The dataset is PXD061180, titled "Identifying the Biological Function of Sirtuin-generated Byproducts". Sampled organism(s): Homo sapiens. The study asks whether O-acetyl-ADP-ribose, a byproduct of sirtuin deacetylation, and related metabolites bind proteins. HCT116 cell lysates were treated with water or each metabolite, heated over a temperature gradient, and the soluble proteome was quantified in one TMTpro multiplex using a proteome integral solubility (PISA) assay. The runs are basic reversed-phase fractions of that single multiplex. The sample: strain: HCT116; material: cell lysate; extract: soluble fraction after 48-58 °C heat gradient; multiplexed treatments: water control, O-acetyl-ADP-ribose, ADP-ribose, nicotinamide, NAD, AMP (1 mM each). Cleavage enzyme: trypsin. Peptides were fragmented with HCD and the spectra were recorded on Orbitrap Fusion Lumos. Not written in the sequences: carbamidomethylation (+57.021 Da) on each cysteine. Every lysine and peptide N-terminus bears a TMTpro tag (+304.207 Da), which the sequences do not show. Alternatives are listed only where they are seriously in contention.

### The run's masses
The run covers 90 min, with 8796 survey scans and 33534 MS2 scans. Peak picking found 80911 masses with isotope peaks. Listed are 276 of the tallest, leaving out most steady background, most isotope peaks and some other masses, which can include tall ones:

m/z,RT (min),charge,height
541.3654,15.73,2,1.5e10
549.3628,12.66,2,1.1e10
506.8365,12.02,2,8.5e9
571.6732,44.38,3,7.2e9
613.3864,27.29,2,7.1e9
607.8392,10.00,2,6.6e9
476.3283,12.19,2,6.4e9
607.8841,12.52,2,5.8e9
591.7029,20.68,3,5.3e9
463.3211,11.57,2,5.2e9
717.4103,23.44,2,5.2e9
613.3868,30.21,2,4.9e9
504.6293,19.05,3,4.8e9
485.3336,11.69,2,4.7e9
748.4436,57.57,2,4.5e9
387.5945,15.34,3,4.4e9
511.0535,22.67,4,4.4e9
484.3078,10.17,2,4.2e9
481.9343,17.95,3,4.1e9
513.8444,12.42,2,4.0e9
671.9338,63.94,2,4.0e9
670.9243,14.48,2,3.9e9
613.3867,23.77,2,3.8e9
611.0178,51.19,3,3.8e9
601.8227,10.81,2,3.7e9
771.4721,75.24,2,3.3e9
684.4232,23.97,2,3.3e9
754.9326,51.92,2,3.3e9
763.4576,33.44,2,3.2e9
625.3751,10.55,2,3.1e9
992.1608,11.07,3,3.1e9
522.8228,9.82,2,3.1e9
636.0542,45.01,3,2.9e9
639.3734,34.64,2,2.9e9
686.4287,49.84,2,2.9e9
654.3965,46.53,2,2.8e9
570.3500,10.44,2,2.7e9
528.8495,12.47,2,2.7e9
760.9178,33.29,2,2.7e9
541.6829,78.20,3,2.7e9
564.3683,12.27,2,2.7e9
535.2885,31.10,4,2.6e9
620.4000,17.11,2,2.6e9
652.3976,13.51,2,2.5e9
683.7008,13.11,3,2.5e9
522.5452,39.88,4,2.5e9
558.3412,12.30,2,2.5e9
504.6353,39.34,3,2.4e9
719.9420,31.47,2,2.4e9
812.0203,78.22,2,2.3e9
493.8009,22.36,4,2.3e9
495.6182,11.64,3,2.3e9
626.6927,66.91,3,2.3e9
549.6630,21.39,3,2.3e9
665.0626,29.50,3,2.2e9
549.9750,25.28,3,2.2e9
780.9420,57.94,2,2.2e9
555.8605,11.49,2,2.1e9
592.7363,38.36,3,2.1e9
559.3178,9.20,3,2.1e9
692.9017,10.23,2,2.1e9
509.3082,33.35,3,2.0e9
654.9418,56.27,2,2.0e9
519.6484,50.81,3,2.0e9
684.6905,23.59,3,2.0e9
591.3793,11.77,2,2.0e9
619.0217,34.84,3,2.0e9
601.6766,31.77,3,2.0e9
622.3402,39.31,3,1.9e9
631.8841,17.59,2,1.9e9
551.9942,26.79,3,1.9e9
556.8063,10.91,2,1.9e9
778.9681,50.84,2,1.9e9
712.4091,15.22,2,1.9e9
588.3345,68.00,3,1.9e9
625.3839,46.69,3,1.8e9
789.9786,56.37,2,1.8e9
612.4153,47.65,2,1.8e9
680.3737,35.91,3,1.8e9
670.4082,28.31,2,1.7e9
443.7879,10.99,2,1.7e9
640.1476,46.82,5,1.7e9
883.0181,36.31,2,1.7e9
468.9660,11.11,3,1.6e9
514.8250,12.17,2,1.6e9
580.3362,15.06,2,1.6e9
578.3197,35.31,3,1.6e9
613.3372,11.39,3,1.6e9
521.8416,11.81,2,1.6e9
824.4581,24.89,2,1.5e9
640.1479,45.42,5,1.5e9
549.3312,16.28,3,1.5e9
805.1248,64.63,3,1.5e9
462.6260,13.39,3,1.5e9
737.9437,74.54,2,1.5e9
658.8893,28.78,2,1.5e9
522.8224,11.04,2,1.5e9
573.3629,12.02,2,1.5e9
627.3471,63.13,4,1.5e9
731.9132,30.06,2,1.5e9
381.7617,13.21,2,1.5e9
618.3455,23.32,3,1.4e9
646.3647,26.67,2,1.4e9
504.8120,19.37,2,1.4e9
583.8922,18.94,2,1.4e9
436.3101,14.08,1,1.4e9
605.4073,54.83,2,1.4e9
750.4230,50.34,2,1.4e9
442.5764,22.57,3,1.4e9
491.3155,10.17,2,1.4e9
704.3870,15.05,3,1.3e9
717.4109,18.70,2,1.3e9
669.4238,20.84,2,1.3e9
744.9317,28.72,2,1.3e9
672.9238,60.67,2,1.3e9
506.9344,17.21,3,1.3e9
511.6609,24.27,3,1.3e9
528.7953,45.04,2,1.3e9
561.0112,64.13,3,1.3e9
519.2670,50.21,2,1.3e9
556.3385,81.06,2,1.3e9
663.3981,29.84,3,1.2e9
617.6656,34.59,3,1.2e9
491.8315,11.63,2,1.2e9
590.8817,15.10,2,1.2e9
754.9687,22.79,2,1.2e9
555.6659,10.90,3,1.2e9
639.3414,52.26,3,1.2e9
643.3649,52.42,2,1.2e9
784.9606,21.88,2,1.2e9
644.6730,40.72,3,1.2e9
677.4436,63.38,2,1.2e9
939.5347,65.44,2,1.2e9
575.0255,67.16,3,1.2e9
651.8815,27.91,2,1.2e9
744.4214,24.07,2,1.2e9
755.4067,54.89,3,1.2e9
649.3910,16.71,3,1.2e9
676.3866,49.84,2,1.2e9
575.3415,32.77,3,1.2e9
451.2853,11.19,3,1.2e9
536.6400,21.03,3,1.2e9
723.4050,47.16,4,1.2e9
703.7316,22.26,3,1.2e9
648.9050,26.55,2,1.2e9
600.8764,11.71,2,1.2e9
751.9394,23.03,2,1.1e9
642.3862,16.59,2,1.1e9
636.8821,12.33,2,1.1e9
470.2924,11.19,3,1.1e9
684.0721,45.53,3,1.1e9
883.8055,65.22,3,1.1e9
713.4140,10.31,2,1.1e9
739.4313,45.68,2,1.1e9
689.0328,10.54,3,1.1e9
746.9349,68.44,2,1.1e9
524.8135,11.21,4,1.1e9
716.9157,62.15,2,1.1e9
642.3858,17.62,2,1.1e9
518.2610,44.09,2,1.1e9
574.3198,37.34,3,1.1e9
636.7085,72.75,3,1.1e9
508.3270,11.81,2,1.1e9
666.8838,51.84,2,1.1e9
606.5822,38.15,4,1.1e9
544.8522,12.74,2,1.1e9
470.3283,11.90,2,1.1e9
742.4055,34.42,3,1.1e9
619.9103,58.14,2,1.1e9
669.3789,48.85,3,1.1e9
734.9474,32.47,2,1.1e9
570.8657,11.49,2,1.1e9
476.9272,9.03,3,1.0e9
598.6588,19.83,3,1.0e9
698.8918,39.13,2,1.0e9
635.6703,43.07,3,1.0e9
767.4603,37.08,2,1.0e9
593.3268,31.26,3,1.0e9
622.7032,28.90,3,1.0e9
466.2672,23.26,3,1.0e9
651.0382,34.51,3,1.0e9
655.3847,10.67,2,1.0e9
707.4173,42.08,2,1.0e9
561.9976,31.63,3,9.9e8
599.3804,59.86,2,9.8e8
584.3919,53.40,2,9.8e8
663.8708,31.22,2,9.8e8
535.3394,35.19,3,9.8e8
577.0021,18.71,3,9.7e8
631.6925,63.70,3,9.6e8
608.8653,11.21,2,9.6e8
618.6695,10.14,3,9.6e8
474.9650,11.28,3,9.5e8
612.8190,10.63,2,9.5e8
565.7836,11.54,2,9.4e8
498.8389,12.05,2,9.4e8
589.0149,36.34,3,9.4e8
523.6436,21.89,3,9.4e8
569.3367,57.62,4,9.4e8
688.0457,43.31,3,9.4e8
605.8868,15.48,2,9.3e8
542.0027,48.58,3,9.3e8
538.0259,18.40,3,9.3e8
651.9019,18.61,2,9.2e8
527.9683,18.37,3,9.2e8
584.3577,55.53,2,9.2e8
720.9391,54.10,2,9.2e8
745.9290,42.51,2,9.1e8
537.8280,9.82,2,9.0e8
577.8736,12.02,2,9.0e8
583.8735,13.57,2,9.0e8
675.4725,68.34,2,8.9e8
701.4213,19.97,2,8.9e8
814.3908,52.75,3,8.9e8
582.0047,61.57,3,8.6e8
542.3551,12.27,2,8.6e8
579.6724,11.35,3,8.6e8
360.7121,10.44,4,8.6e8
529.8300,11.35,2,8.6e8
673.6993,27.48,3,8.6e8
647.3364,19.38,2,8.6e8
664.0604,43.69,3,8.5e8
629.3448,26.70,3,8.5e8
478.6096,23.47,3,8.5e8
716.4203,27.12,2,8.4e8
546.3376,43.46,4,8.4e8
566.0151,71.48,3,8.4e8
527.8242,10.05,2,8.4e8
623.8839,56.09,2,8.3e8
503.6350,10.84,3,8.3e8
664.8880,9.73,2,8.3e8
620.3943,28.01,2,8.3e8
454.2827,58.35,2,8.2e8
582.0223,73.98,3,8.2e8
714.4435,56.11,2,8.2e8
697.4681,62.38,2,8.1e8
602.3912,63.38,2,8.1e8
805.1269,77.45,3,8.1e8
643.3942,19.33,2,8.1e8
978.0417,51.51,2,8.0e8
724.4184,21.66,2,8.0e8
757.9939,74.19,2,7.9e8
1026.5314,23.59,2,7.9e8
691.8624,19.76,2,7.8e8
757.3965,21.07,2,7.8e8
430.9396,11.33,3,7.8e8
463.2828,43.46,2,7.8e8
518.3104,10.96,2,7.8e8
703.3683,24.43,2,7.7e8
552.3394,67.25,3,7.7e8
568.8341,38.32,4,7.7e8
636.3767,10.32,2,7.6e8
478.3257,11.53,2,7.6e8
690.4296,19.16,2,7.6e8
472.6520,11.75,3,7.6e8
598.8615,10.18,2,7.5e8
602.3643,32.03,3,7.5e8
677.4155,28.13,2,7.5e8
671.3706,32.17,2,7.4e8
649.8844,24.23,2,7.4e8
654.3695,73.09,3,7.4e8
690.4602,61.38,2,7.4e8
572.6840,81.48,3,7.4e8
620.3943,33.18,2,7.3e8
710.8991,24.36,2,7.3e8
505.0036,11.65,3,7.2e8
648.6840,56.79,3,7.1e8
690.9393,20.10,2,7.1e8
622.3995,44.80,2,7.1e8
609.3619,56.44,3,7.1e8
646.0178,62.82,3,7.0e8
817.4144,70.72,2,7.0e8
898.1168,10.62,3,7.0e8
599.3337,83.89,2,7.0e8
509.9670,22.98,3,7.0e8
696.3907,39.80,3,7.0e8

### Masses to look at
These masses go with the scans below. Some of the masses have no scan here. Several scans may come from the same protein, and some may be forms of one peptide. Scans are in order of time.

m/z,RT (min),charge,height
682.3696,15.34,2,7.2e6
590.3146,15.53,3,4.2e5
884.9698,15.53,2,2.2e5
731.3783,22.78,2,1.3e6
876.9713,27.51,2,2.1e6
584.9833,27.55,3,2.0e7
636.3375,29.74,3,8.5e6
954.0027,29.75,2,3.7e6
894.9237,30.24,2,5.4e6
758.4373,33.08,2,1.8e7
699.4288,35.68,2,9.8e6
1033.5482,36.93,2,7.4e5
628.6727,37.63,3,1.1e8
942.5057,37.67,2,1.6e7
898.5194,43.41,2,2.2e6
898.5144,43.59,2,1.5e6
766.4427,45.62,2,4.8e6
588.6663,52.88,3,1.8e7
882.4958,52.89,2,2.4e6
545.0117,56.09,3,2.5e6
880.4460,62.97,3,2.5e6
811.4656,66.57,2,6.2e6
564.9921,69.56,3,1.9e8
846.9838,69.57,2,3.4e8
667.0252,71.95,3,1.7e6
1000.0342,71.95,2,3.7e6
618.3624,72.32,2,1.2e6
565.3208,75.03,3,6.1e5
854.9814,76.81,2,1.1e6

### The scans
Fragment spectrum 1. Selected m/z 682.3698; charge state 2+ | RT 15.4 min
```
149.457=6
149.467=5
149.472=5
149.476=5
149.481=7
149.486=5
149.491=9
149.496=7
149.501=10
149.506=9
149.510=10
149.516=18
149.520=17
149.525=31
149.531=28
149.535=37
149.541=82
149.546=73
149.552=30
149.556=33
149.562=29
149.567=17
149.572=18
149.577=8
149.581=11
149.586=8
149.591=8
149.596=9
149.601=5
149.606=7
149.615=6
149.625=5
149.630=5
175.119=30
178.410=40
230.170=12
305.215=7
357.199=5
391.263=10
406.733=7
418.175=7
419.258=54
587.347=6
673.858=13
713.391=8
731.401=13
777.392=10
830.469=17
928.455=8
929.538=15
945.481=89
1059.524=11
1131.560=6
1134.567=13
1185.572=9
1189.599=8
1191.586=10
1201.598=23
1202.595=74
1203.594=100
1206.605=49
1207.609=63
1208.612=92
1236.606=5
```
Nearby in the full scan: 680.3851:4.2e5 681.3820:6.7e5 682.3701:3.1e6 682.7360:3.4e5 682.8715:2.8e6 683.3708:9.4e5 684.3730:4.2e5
Putative peptide: NPAGSVVMER
How sure: 0.99
What each peak is:
  175.119 y1
  305.215 cleaved tag
  391.263 a1
  418.175 y3-NH3
  419.258 b1
  587.347 b3
  673.858 precursor-NH3 2+
  713.391 b5-H2O
  731.401 b5
  777.392 y7
  830.469 b6
  928.455 y9-NH3
  929.538 b7
  945.481 y9

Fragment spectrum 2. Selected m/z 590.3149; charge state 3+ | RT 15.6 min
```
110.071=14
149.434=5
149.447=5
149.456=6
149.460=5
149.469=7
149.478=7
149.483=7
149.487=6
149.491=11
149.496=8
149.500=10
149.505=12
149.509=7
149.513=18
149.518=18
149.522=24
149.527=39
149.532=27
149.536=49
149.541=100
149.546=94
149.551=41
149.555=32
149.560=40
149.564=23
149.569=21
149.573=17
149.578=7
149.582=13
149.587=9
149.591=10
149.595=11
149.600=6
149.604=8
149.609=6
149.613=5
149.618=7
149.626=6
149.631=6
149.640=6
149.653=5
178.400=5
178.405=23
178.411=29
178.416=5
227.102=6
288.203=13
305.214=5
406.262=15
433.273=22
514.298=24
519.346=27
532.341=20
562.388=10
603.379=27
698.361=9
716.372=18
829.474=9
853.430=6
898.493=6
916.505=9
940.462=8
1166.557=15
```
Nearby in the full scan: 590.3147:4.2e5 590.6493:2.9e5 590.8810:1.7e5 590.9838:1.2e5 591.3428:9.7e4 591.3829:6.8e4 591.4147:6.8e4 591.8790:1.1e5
Putative peptide: QVAPESHW[+15.9949]PELR
How sure: 0.90
What each peak is:
  110.071 imm. H
  288.203 y2
  305.214 cleaved tag
  433.273 b1
  514.298 y4
  532.341 b2
  603.379 b3
  698.361 y5-H2O
  716.372 y5
  829.474 b5
  853.430 y6
  898.493 b6-H2O
  916.505 b6
  940.462 y7
  1166.557 y9

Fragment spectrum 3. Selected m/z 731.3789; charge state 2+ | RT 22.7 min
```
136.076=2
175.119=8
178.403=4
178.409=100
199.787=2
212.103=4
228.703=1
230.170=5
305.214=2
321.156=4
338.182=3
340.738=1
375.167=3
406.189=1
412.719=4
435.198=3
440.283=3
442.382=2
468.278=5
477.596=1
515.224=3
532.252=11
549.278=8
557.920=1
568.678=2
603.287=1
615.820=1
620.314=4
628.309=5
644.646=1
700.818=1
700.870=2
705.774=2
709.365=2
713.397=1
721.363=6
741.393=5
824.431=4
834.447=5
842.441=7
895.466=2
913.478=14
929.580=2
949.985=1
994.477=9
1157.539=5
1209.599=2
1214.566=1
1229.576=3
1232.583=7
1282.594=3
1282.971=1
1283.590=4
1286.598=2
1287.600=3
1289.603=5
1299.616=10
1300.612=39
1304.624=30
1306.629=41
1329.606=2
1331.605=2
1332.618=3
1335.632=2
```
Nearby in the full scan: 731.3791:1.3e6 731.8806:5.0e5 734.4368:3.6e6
Putative peptide: YCLTAPNYR
How sure: 0.99
What each peak is:
  136.076 imm. Y
  175.119 y1
  305.214 cleaved tag
  321.156 y2-NH3
  338.182 y2
  375.167 internal-CLT
  435.198 y3-NH3
  440.283 a1
  468.278 b1
  532.252 y4-NH3
  549.278 y4
  603.287 y5-NH3
  620.314 y5
  628.309 b2
  713.397 a3
  721.363 y6
  741.393 b3
  824.431 b4-H2O
  834.447 y7
  842.441 b4
  895.466 b5-H2O
  913.478 b5
  994.477 y8

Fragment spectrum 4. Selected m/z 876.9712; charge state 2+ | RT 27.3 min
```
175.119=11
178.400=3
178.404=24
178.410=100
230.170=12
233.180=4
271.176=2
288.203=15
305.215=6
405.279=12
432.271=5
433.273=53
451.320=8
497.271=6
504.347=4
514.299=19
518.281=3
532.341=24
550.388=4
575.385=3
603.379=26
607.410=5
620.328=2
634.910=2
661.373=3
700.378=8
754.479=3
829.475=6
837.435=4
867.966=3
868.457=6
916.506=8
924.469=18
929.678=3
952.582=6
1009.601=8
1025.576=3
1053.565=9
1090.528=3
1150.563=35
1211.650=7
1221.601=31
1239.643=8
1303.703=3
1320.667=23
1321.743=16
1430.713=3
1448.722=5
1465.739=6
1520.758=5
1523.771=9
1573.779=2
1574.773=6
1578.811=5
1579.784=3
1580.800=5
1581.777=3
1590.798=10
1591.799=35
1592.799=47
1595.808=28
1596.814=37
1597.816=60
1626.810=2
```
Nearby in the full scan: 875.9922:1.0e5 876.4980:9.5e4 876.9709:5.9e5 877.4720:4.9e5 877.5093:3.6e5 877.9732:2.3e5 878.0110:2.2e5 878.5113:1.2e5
Compared with scan 2, this peptide measures about 16.00 Da lighter. Recurring here: scan 2's b1, b2, b3, b5, b6, y2 and y4. Moved by the same mass: that scan's y5 to 700.378, y6 to 837.435, y7 to 924.469, y9 to 1150.563.
Putative peptide: QVAPESHWPELR
How sure: 0.99
What each peak is:
  175.119 y1
  271.176 y2-NH3
  288.203 y2
  305.215 cleaved tag
  405.279 a1
  433.273 b1
  497.271 y4-NH3
  504.347 a2
  514.299 y4
  518.281 b7-H2O 2+
  532.341 b2
  575.385 a3
  603.379 b3
  620.328 b8 2+
  700.378 y5
  829.475 b5
  837.435 y6
  867.966 precursor-H2O 2+
  868.457 precursor-NH3 2+
  916.506 b6
  924.469 y7
  1025.576 a7
  1053.565 b7
  1150.563 y9
  1211.650 a8
  1221.601 y10
  1239.643 b8
  1320.667 y11
  1448.722 b10-NH3
  1465.739 b10
  1578.811 b11

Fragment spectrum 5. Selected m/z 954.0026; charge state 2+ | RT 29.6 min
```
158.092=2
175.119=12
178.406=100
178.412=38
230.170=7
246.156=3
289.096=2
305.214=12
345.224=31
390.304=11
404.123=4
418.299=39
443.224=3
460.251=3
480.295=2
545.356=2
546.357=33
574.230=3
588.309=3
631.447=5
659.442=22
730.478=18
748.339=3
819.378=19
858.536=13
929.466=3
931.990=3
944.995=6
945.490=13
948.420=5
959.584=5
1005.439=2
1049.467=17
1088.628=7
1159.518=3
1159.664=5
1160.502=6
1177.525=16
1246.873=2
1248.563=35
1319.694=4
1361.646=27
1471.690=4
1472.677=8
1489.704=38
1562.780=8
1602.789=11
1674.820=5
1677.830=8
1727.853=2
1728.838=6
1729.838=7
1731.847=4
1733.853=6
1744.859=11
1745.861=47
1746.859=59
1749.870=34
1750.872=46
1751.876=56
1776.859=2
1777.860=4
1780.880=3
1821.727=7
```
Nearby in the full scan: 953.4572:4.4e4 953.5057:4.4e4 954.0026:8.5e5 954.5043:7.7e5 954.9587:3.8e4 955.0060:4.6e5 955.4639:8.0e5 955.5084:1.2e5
Putative peptide: LQLAQTEACQDVAR
How sure: 0.99
What each peak is:
  158.092 y1-NH3
  175.119 y1
  246.156 y2
  289.096 internal-CQ
  305.214 cleaved tag
  345.224 y3
  390.304 a1
  404.123 internal-CQD
  418.299 b1
  443.224 y4-NH3
  460.251 y4
  546.357 b2
  588.309 y5
  631.447 a3
  659.442 b3
  730.478 b4
  748.339 y6
  819.378 y7
  858.536 b5
  944.995 precursor-H2O 2+
  945.490 precursor-NH3 2+
  948.420 y8
  959.584 b6
  1049.467 y9
  1088.628 b7
  1159.518 y10-H2O
  1159.664 b8
  1160.502 y10-NH3
  1177.525 y10
  1248.563 y11
  1319.694 b9
  1361.646 y12
  1471.690 y13-H2O
  1472.677 y13-NH3
  1489.704 y13
  1562.780 b11

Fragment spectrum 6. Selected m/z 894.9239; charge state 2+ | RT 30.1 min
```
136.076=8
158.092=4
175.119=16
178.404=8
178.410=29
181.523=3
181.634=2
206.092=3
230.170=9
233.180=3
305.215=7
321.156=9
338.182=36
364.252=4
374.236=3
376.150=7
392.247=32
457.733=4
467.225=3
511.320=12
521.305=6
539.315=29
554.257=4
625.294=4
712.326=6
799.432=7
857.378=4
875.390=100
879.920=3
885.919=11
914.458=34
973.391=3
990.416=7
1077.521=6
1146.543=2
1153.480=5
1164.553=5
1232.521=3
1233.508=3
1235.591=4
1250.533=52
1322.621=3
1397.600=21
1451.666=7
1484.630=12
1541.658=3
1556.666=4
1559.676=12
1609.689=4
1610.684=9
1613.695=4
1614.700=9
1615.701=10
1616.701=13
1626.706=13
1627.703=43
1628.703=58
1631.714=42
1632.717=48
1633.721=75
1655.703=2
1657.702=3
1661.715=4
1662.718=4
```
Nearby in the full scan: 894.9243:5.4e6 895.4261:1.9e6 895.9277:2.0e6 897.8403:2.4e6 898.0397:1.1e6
Putative peptide: SFPYDYSASEYR
How sure: 0.99
What each peak is:
  136.076 imm. Y
  158.092 y1-NH3
  175.119 y1
  305.215 cleaved tag
  321.156 y2-NH3
  338.182 y2
  364.252 a1
  376.150 internal-PYD
  392.247 b1
  467.225 y3
  511.320 a2
  521.305 b2-H2O
  539.315 b2
  554.257 y4
  625.294 y5
  712.326 y6
  799.432 b4
  857.378 y7-H2O
  875.390 y7
  885.919 precursor-H2O 2+
  914.458 b5
  973.391 y8-NH3
  990.416 y8
  1077.521 b6
  1146.543 b7-H2O
  1153.480 y9
  1164.553 b7
  1232.521 y10-H2O
  1233.508 y10-NH3
  1235.591 b8
  1250.533 y10
  1322.621 b9
  1397.600 y11
  1451.666 b10

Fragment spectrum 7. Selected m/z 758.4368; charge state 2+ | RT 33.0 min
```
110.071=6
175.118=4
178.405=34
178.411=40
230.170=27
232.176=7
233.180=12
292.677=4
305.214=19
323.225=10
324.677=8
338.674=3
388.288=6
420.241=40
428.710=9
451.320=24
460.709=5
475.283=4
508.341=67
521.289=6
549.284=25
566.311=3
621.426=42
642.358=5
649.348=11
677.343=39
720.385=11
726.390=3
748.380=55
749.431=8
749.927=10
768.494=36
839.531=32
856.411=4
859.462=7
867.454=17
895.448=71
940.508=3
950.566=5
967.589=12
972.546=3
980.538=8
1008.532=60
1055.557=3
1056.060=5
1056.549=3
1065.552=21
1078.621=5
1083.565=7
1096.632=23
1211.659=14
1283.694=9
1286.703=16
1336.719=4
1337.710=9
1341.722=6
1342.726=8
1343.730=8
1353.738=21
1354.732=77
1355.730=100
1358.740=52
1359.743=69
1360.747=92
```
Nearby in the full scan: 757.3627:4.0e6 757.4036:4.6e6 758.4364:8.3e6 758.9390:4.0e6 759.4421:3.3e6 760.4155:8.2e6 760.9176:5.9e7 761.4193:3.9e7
Putative peptide: DEQAFLGK
How sure: 0.99
What each peak is:
  305.214 cleaved tag
  420.241 b1
  451.320 y1
  508.341 y2
  521.289 a2
  549.284 b2
  621.426 y3
  649.348 a3
  677.343 b3
  720.385 a4
  748.380 b4
  749.431 precursor-H2O 2+
  749.927 precursor-NH3 2+
  768.494 y4
  839.531 y5
  867.454 a5
  895.448 b5
  950.566 y6-NH3
  967.589 y6
  980.538 a6
  1008.532 b6
  1065.552 b7
  1078.621 y7-H2O
  1096.632 y7

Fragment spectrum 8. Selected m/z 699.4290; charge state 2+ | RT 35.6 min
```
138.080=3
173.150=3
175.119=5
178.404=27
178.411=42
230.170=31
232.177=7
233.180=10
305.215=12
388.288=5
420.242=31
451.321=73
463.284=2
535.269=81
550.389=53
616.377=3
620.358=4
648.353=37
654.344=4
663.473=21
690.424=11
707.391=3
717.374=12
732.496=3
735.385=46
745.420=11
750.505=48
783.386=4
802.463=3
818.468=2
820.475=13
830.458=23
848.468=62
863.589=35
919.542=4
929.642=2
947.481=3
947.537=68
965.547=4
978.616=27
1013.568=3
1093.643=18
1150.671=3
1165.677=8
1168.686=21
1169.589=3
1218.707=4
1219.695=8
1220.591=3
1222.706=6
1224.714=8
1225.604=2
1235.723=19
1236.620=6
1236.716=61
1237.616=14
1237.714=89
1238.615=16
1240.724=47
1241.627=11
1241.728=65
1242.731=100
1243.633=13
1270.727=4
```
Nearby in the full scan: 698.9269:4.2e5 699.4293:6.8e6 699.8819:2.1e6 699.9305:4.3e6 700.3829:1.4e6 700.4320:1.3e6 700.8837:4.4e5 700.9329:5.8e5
Putative peptide: DDISIVK
How sure: 0.99
What each peak is:
  305.215 cleaved tag
  420.242 b1
  451.321 y1
  535.269 b2
  550.389 y2
  620.358 a3
  648.353 b3
  663.473 y3
  690.424 precursor-H2O 2+
  707.391 a4
  717.374 b4-H2O
  732.496 y4-H2O
  735.385 b4
  750.505 y4
  820.475 a5
  830.458 b5-H2O
  848.468 b5
  863.589 y5
  919.542 a6
  947.537 b6
  978.616 y6

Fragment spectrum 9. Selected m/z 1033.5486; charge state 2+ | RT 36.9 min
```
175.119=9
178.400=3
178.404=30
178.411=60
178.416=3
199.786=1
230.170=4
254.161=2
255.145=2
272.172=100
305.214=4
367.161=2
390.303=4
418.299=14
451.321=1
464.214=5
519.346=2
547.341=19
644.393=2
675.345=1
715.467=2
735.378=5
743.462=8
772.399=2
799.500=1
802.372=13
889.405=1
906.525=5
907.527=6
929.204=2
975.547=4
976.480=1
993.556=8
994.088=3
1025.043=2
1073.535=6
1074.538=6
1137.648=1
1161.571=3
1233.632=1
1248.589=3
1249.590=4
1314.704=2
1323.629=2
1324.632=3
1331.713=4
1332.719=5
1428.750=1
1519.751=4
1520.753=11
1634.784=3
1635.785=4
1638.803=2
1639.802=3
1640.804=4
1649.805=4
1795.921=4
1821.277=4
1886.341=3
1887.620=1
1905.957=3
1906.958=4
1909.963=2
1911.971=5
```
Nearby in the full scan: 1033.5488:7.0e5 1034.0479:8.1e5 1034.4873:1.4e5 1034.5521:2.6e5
Putative peptide: LEPVYSPPGSPPPGDPR
How sure: 0.99
What each peak is:
  175.119 y1
  254.161 y2-H2O
  255.145 y2-NH3
  272.172 y2
  305.214 cleaved tag
  367.161 internal-PPGD
  390.303 a1
  418.299 b1
  464.214 internal-PPPGD
  519.346 a2
  547.341 b2
  644.393 b3
  715.467 a4
  735.378 y7
  743.462 b4
  906.525 b5
  907.527 b5 13C
  975.547 b6-H2O
  976.480 y10
  993.556 b6
  1025.043 precursor-NH3 2+
  1073.535 y11
  1074.538 y11 13C
  1323.629 y13
  1324.632 y13 13C
  1331.713 b10
  1332.719 b10 13C
  1519.751 y15

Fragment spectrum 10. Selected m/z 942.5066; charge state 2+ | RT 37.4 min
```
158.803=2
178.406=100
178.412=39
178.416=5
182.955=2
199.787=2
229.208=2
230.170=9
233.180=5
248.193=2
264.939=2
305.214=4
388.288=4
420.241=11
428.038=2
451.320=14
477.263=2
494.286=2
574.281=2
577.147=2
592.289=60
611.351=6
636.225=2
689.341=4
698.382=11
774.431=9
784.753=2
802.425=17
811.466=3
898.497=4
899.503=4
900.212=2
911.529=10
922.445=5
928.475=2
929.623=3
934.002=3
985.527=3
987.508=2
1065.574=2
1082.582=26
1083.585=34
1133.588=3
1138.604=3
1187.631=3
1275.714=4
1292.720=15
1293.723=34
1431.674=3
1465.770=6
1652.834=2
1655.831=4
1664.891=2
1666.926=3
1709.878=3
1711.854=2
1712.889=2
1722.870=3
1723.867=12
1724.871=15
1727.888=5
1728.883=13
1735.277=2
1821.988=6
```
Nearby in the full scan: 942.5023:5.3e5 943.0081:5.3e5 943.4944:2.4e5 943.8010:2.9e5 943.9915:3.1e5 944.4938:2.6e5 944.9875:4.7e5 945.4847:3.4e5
Putative peptide: DGDPLPSSLSCK
How sure: 0.99
What each peak is:
  305.214 cleaved tag
  420.241 b1
  451.320 y1
  477.263 b2
  574.281 b3-H2O
  592.289 b3
  611.351 y2
  689.341 b4
  698.382 y3
  774.431 a5
  802.425 b5
  811.466 y4
  898.497 y5
  899.503 y5 13C
  985.527 y6
  1082.582 y7
  1083.585 y7 13C
  1292.720 y9

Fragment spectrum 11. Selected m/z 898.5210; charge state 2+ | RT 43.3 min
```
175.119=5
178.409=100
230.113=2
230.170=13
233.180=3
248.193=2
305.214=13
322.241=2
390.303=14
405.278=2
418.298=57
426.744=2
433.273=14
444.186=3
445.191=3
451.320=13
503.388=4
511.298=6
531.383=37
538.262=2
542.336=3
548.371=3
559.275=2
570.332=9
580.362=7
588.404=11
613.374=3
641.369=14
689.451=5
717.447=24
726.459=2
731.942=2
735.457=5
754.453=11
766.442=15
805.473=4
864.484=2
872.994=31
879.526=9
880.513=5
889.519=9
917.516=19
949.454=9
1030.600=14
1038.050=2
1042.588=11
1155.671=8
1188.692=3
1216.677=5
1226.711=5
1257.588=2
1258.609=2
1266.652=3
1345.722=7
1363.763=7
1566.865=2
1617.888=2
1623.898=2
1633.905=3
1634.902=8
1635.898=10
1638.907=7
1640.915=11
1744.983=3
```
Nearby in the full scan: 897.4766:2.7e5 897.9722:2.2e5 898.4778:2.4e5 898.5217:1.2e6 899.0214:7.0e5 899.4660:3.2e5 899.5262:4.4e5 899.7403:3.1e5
Putative peptide: QHALYIWEK
How sure: 0.99
What each peak is:
  305.214 cleaved tag
  405.278 a1
  433.273 b1
  451.320 y1
  542.336 a2
  570.332 b2
  580.362 y2
  613.374 a3
  641.369 b3
  726.459 a4
  754.453 b4
  766.442 y3
  879.526 y4
  889.519 precursor-H2O 2+
  917.516 b5
  1030.600 b6
  1042.588 y5
  1155.671 y6
  1188.692 a7
  1216.677 b7
  1226.711 y7
  1345.722 b8
  1363.763 y8

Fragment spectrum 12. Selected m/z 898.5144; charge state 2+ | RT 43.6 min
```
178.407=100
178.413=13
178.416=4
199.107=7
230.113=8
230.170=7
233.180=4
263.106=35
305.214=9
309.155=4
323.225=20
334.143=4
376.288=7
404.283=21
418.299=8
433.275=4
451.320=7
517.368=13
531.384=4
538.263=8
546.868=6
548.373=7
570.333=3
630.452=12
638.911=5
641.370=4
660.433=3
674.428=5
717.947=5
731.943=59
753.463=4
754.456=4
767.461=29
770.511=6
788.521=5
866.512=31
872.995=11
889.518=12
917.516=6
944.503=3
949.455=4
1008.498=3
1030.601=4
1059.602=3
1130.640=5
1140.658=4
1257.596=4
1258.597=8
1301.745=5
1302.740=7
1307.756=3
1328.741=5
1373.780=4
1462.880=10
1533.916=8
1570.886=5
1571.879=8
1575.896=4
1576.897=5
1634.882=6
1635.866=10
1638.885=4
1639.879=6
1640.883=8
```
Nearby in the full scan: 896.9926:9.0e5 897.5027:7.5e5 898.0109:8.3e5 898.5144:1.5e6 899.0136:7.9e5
Same precursor as scan 11 and at about the same time. Recurring here: scan 11's b1, b2, b3, b4, b5, b6 and y1.
Putative peptide: QHALYIWEK
How sure: 0.75
Lower-ranked matches: anything else (prob. 0.25)
What each peak is:
  305.214 cleaved tag
  433.275 b1
  451.320 y1
  570.333 b2
  641.370 b3
  754.456 b4
  889.518 precursor-H2O 2+
  917.516 b5
  1030.601 b6

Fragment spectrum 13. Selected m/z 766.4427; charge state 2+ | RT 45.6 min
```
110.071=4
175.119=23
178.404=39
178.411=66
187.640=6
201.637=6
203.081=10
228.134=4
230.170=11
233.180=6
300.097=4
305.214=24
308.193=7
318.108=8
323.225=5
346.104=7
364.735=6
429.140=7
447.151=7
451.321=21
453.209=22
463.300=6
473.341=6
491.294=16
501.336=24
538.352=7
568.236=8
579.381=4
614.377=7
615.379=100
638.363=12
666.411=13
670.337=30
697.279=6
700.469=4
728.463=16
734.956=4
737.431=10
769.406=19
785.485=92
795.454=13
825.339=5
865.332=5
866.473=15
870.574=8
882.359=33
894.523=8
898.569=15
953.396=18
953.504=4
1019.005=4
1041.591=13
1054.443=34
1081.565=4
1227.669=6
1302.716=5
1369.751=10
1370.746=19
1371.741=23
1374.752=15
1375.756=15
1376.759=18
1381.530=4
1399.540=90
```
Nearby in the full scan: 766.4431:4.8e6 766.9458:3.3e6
Putative peptide: WFVESQK
How sure: 0.90
What each peak is:
  305.214 cleaved tag
  451.321 y1
  463.300 a1
  491.294 b1
  579.381 y2
  638.363 b2
  666.411 y3
  737.431 b3
  795.454 y4
  866.473 b4
  894.523 y5
  953.504 b5
  1041.591 y6
  1081.565 b6

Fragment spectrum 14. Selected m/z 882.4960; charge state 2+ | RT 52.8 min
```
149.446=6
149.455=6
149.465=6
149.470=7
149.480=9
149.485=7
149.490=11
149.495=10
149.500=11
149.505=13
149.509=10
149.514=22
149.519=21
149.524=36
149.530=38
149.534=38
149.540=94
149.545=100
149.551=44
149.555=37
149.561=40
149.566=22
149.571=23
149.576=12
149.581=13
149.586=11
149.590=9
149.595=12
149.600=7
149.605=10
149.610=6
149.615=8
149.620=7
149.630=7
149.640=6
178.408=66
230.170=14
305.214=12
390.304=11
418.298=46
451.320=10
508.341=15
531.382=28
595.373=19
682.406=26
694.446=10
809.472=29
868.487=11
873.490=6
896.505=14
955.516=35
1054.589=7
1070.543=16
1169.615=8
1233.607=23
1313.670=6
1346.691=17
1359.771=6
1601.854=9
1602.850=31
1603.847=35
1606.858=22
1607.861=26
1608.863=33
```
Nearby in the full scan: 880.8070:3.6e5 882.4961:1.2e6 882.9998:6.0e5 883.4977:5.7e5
Putative peptide: LIYDSWSSGK
How sure: 0.99
What each peak is:
  305.214 cleaved tag
  390.304 a1
  418.298 b1
  451.320 y1
  508.341 y2
  531.382 b2
  595.373 y3
  682.406 y4
  694.446 b3
  809.472 b4
  868.487 y5
  873.490 precursor-H2O 2+
  896.505 b5
  955.516 y6
  1070.543 y7
  1169.615 b7
  1233.607 y8
  1313.670 b9
  1346.691 y9

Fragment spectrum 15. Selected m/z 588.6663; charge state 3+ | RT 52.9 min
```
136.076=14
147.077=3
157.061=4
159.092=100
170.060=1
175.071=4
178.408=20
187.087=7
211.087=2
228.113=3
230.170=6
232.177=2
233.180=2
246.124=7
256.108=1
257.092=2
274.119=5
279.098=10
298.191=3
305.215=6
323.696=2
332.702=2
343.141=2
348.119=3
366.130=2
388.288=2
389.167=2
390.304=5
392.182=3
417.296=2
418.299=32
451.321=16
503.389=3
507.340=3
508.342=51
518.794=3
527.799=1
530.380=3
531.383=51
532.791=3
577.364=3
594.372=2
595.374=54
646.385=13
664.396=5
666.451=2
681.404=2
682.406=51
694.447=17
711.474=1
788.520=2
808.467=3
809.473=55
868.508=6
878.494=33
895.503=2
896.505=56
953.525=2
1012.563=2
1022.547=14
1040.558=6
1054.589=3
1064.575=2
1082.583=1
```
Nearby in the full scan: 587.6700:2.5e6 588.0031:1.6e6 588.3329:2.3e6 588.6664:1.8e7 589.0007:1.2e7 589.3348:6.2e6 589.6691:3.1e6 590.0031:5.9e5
The same neutral mass as scan 14, at another charge and at about the same time. The peaks in common include scan 14's b2, b3, b4, b5, y1, y2, y3 and y4.
Putative peptide: LIYDSWSSGK
How sure: 0.99
What each peak is:
  136.076 imm. Y
  147.077 internal-SS-CO
  157.061 internal-SS-H2O
  159.092 imm. W
  175.071 internal-SS
  246.124 internal-SW-CO
  256.108 internal-SW-H2O
  274.119 internal-SW
  279.098 internal-YD
  298.191 y3 2+
  305.215 cleaved tag
  332.702 y4-H2O 2+
  348.119 internal-YDS-H2O
  366.130 internal-YDS
  390.304 a1
  392.182 internal-IYD
  418.299 b1
  451.321 y1
  503.389 a2
  508.342 y2
  531.383 b2
  577.364 y3-H2O
  595.374 y3
  664.396 y4-H2O
  666.451 a3
  682.406 y4
  694.447 b3
  809.473 b4
  868.508 a5
  878.494 b5-H2O
  896.505 b5
  1054.589 a6
  1064.575 b6-H2O
  1082.583 b6

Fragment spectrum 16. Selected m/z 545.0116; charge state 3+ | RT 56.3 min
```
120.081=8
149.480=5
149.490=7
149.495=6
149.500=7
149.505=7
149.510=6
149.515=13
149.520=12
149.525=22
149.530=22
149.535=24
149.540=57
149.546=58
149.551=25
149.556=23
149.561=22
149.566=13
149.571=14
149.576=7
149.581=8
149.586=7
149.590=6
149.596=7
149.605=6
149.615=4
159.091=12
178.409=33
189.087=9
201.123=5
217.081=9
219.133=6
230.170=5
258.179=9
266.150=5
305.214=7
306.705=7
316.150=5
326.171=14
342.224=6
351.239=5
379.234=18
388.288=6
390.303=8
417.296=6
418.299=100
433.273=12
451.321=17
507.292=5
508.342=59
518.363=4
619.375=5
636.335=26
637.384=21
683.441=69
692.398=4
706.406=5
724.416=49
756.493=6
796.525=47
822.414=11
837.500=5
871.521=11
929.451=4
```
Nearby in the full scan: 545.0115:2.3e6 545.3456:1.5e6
Putative peptide: IPPALISEGK
How sure: 0.99
What each peak is:
  266.150 internal-PPA
  305.214 cleaved tag
  379.234 internal-PPAL
  390.303 a1
  418.299 b1
  451.321 y1
  508.342 y2
  619.375 y3-H2O
  637.384 y3
  683.441 b4
  706.406 y4-H2O
  724.416 y4
  796.525 b5
  837.500 y5

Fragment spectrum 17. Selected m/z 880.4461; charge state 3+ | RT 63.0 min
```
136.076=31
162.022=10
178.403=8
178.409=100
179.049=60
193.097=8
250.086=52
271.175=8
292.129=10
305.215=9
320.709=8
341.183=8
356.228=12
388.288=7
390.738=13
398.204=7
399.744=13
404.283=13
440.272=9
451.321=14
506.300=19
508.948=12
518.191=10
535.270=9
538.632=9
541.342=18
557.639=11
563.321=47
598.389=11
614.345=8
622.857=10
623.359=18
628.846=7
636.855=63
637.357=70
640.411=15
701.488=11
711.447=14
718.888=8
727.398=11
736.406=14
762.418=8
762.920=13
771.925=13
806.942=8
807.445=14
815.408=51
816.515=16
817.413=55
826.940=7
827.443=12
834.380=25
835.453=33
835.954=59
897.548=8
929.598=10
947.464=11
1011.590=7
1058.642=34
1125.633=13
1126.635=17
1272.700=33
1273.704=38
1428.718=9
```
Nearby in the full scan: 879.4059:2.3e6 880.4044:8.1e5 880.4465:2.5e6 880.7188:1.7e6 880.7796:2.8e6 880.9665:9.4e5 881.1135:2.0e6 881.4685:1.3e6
Putative peptide: VHVASVNNFPTAAGLASSAAGYAC
How sure: 0.99
What each peak is:
  136.076 imm. Y
  179.049 y1
  250.086 y2
  271.175 b2 2+
  292.129 internal-AGY
  305.215 cleaved tag
  320.709 b3 2+
  341.183 internal-PTAA
  356.228 b4 2+
  390.738 b5-H2O 2+
  398.204 internal-PTAAG
  399.744 b5 2+
  404.283 b1
  440.272 b6-H2O 2+
  506.300 b7 2+
  541.342 b2
  563.321 b8 2+
  636.855 b9 2+
  637.357 b9 2+ 13C
  640.411 b3
  711.447 b4
  727.398 b11-NH3 2+
  762.418 b12-H2O 2+
  762.920 b12-H2O 2+ 13C
  806.942 b13 2+
  807.445 b13 2+ 13C
  826.940 b14-NH3 2+
  827.443 b14-NH3 2+ 13C
  835.453 b14 2+
  835.954 b14 2+ 13C
  897.548 b6
  1011.590 b7
  1125.633 b8
  1126.635 b8 13C
  1272.700 b9
  1273.704 b9 13C

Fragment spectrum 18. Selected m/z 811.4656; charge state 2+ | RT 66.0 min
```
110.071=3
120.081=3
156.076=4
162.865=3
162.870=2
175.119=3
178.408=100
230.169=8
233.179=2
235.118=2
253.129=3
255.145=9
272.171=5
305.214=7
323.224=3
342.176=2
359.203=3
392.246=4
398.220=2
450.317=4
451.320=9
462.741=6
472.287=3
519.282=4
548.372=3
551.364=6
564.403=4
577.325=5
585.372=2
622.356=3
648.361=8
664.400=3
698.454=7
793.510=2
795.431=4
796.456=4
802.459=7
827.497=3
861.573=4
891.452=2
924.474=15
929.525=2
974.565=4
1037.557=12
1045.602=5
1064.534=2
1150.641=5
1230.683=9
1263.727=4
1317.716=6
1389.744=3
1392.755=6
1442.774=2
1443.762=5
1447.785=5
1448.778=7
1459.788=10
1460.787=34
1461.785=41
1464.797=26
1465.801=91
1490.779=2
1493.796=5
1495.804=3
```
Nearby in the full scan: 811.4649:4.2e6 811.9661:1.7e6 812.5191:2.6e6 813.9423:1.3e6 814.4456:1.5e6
Putative peptide: SGQAFELILSPR
How sure: 0.99
What each peak is:
  120.081 imm. F
  175.119 y1
  255.145 y2-NH3
  272.171 y2
  305.214 cleaved tag
  342.176 y3-NH3
  359.203 y3
  392.246 b1
  472.287 y4
  577.325 b3
  585.372 y5
  648.361 b4
  698.454 y6
  795.431 b5
  802.459 precursor-H2O 2+
  827.497 y7
  924.474 b6
  974.565 y8
  1037.557 b7
  1045.602 y9
  1150.641 b8
  1230.683 y11
  1263.727 b9

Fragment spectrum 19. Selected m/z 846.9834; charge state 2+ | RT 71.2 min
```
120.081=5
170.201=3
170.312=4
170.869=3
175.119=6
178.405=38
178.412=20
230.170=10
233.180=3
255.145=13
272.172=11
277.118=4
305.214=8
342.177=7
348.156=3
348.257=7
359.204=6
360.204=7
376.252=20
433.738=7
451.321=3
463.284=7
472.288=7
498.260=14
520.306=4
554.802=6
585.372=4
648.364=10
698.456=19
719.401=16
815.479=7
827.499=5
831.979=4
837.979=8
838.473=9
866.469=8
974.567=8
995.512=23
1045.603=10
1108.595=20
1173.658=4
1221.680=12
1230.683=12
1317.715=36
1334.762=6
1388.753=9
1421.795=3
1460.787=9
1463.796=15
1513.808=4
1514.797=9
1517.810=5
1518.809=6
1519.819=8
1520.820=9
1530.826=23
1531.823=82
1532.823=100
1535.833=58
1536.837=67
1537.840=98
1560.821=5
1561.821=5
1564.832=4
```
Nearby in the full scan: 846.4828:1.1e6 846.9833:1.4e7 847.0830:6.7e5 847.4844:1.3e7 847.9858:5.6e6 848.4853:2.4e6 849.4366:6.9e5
Against scan 18, the neutral mass is about 71.04 Da heavier. The peaks in common include scan 18's y3, y4, y5, y6, y7, y8, y9 and y11. Shifted by that mass: that scan's b1 to 463.284 (b2 here), b3 to 648.364 (b4 here), b4 to 719.401 (b5 here), b5 to 866.469 (b6 here), b6 to 995.512 (b7 here).
Putative peptide: ASGQAFELILSPR
How sure: 0.99
What each peak is:
  120.081 imm. F
  175.119 y1
  255.145 y2-NH3
  272.172 y2
  305.214 cleaved tag
  342.177 y3-NH3
  348.156 internal-AFE
  348.257 a1
  359.204 y3
  376.252 b1
  463.284 b2
  472.288 y4
  520.306 b3
  585.372 y5
  648.364 b4
  698.456 y6
  719.401 b5
  827.499 y7
  837.979 precursor-H2O 2+
  838.473 precursor-NH3 2+
  866.469 b6
  974.567 y8
  995.512 b7
  1045.603 y9
  1108.595 b8
  1173.658 y10
  1221.680 b9
  1230.683 y11
  1317.715 y12
  1334.762 b10
  1421.795 b11

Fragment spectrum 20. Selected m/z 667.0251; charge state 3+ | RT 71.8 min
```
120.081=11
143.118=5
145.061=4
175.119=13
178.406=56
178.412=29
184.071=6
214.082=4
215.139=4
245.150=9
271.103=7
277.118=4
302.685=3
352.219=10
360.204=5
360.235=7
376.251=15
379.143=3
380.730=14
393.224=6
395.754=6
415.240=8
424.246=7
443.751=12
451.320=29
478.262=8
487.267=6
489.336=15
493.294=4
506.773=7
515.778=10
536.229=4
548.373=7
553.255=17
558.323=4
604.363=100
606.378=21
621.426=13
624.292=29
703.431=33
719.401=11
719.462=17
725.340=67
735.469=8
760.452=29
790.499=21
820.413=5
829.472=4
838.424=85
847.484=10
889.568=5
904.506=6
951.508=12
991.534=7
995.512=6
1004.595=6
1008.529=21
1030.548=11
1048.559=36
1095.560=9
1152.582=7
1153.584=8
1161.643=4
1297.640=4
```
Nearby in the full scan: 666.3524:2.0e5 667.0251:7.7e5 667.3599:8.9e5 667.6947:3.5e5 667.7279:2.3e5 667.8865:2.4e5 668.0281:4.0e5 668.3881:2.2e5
Putative peptide: ALDVGSGSGILTACFAR
How sure: 0.99
What each peak is:
  120.081 imm. F
  145.061 internal-GS
  175.119 y1
  215.139 internal-LT
  376.251 b1
  379.143 internal-ACF
  393.224 y3
  489.336 b2
  536.229 y4-NH3
  553.255 y4
  604.363 b3
  624.292 y5
  703.431 b4
  725.340 y6
  760.452 b5
  820.413 y7-H2O
  829.472 b6-H2O
  838.424 y7
  847.484 b6
  904.506 b7
  951.508 y8
  991.534 b8
  1008.529 y9
  1030.548 b9-H2O
  1048.559 b9
  1095.560 y10
  1152.582 y11
  1153.584 y11 13C
  1161.643 b10

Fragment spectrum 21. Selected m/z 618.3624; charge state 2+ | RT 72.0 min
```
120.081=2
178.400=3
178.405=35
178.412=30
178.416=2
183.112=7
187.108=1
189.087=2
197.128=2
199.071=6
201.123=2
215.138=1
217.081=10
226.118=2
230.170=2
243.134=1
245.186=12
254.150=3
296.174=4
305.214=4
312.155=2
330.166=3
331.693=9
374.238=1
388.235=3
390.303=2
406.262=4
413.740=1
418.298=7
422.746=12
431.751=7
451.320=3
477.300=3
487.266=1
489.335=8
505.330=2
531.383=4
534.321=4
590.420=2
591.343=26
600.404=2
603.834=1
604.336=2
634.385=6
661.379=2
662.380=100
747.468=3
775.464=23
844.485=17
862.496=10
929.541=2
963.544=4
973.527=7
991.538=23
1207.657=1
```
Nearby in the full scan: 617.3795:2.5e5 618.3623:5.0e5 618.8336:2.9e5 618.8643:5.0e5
Putative peptide: TAGGAISELL
How sure: 0.99
What each peak is:
  183.112 internal-IS-H2O
  189.087 internal-SE-CO
  199.071 internal-SE-H2O
  201.123 internal-IS
  215.138 internal-EL-CO
  217.081 internal-SE
  243.134 internal-EL
  245.186 y2
  305.214 cleaved tag
  312.155 internal-ISE-H2O
  330.166 internal-ISE
  406.262 b1
  477.300 b2
  534.321 b3
  591.343 b4
  634.385 a5
  662.380 b5
  747.468 a6
  775.464 b6
  844.485 b7-H2O
  862.496 b7
  963.544 a8
  973.527 b8-H2O
  991.538 b8

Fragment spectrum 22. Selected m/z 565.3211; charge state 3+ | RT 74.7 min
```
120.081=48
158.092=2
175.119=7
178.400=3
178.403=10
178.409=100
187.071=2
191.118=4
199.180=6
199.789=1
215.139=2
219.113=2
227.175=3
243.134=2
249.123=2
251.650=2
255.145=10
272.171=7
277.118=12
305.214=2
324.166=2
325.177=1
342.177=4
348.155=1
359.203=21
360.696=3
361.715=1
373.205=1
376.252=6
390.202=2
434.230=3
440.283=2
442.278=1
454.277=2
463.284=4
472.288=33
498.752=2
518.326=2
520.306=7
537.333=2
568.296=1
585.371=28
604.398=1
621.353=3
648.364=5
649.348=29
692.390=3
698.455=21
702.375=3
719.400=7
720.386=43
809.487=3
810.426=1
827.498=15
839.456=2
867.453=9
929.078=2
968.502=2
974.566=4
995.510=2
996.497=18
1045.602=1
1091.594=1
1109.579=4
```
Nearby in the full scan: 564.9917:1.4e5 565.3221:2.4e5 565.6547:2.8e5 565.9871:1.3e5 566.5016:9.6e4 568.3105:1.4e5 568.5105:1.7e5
Compared with scan 19, this peptide measures about 0.99 Da heavier. The peaks in common include scan 19's y2, y3, y4, y5, y6, y7, y8 and y9. Moved by the same mass: that scan's b4 to 649.348, b5 to 720.386, b6 to 867.453, b7 to 996.497, b8 to 1109.579.
Putative peptide: ASGQ[+0.9840]AFELILSPR
How sure: 0.99
What each peak is:
  120.081 imm. F
  158.092 y1-NH3
  175.119 y1
  187.071 internal-GQ[+0.9840]
  191.118 internal-AF-CO
  199.180 internal-LI-CO
  215.139 internal-EL-CO
  219.113 internal-AF
  227.175 internal-LI
  243.134 internal-EL
  249.123 internal-FE-CO
  255.145 y2-NH3
  272.171 y2
  277.118 internal-FE
  305.214 cleaved tag
  342.177 y3-NH3
  348.155 internal-Q[+0.9840]AF
  359.203 y3
  376.252 b1
  390.202 internal-FEL
  454.277 y4-H2O
  463.284 b2
  472.288 y4
  520.306 b3
  585.371 y5
  621.353 a4
  649.348 b4
  692.390 a5
  698.455 y6
  702.375 b5-H2O
  720.386 b5
  809.487 y7-H2O
  827.498 y7
  839.456 a6
  867.453 b6
  968.502 a7
  974.566 y8
  996.497 b7
  1045.602 y9
  1109.579 b8

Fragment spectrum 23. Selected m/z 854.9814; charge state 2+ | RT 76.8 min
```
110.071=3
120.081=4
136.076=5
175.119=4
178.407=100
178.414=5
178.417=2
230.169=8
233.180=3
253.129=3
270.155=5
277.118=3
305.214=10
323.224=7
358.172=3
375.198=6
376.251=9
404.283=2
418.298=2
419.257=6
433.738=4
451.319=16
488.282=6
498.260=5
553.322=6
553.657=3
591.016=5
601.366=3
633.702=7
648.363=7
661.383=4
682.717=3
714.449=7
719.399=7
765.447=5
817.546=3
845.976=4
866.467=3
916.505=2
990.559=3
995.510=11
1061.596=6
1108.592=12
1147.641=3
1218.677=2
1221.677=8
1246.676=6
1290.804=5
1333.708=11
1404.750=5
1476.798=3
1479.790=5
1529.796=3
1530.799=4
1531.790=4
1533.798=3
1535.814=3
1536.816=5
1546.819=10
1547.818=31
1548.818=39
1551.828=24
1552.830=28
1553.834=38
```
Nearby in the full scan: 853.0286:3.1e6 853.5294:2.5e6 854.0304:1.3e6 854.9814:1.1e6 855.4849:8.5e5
Relative to scan 19, the neutral mass is about 16.00 Da heavier. Recurring here: scan 19's b1, b4, b5, b6, b7, b8, b9 and y1. Moved by the same mass: that scan's y3 to 375.198, y4 to 488.282, y5 to 601.366, y6 to 714.449, y8 to 990.559.
Putative peptide: ASGQAFELILSP[+15.9949]R
How sure: 0.75
Lower-ranked matches: anything else (prob. 0.25)
What each peak is:
  120.081 imm. F
  175.119 y1
  270.155 y2-H2O
  305.214 cleaved tag
  358.172 y3-NH3
  375.198 y3
  376.251 b1
  488.282 y4
  601.366 y5
  648.363 b4
  714.449 y6
  719.399 b5
  845.976 precursor-H2O 2+
  866.467 b6
  990.559 y8
  995.510 b7
  1061.596 y9
  1108.592 b8
  1221.677 b9
  1246.676 y11
  1333.708 y12

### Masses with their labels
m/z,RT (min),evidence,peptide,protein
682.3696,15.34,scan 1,NPAGSVVMER,PDXK
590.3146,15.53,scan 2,QVAPESHW[+15.9949]PELR,MVD
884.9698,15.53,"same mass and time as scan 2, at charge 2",QVAPESHW[+15.9949]PELR,MVD
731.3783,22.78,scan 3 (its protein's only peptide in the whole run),YCLTAPNYR,TAF9B (or a close relative) (rests on one peptide)
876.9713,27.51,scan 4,QVAPESHWPELR,MVD
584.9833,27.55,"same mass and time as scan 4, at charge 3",QVAPESHWPELR,MVD
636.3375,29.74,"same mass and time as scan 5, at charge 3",LQLAQTEACQDVAR,CNST
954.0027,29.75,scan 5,LQLAQTEACQDVAR,CNST
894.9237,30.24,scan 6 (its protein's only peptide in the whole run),SFPYDYSASEYR,SCD (rests on one peptide)
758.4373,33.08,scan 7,DEQAFLGK,CNST
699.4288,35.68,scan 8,DDISIVK,MTIF2
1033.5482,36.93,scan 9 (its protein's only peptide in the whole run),LEPVYSPPGSPPPGDPR,RPS6KA4 (rests on one peptide)
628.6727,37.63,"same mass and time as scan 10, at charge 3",DGDPLPSSLSCK,MVD
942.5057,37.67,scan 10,DGDPLPSSLSCK,MVD
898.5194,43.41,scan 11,QHALYIWEK,RBBP5
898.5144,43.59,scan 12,QHALYIWEK (uncertain),"RBBP5, if the peptide is right"
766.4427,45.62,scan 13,WFVESQK,CTSA
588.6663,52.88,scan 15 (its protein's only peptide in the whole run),LIYDSWSSGK,CRYM (rests on one peptide)
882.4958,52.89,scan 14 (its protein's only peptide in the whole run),LIYDSWSSGK,CRYM (rests on one peptide)
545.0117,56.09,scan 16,IPPALISEGK,CNST
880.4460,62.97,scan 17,VHVASVNNFPTAAGLASSAAGYAC,MVD
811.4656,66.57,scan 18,SGQAFELILSPR,STMN1
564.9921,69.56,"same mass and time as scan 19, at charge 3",ASGQAFELILSPR,STMN1
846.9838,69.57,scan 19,ASGQAFELILSPR,STMN1
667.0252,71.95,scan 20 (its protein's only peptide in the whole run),ALDVGSGSGILTACFAR,PCMT1 (rests on one peptide)
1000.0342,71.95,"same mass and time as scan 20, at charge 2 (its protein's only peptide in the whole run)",ALDVGSGSGILTACFAR,PCMT1 (rests on one peptide)
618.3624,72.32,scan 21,TAGGAISELL,RBBP5
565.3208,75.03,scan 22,ASGQ[+0.9840]AFELILSPR,STMN1
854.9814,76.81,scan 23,ASGQAFELILSP[+15.9949]R (uncertain),"STMN1, if the peptide is right"

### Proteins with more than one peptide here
- Scans 2, 4, 10 and 17: 3 peptides of Diphosphomevalonate decarboxylase (MVD, P53602). These scans cover residues 98-133 and 185-196 of its 400 residues.
- Scans 5, 7 and 16: 3 peptides of Consortin (CNST, Q6PJW8). These scans cover residues 97-104, 400-413 and 442-451 of its 725 residues.
- Scans 11 and 21: 2 peptides of Retinoblastoma-binding protein 5 (RBBP5, Q15291). These scans cover residues 273-281 and 529-538 of its 538 residues. Scan 12 may belong here too.
- Scans 18, 19 and 22: 2 peptides of Stathmin (STMN1, P16949). These scans cover residues 15-27 of its 149 residues. Scan 23 may belong here too.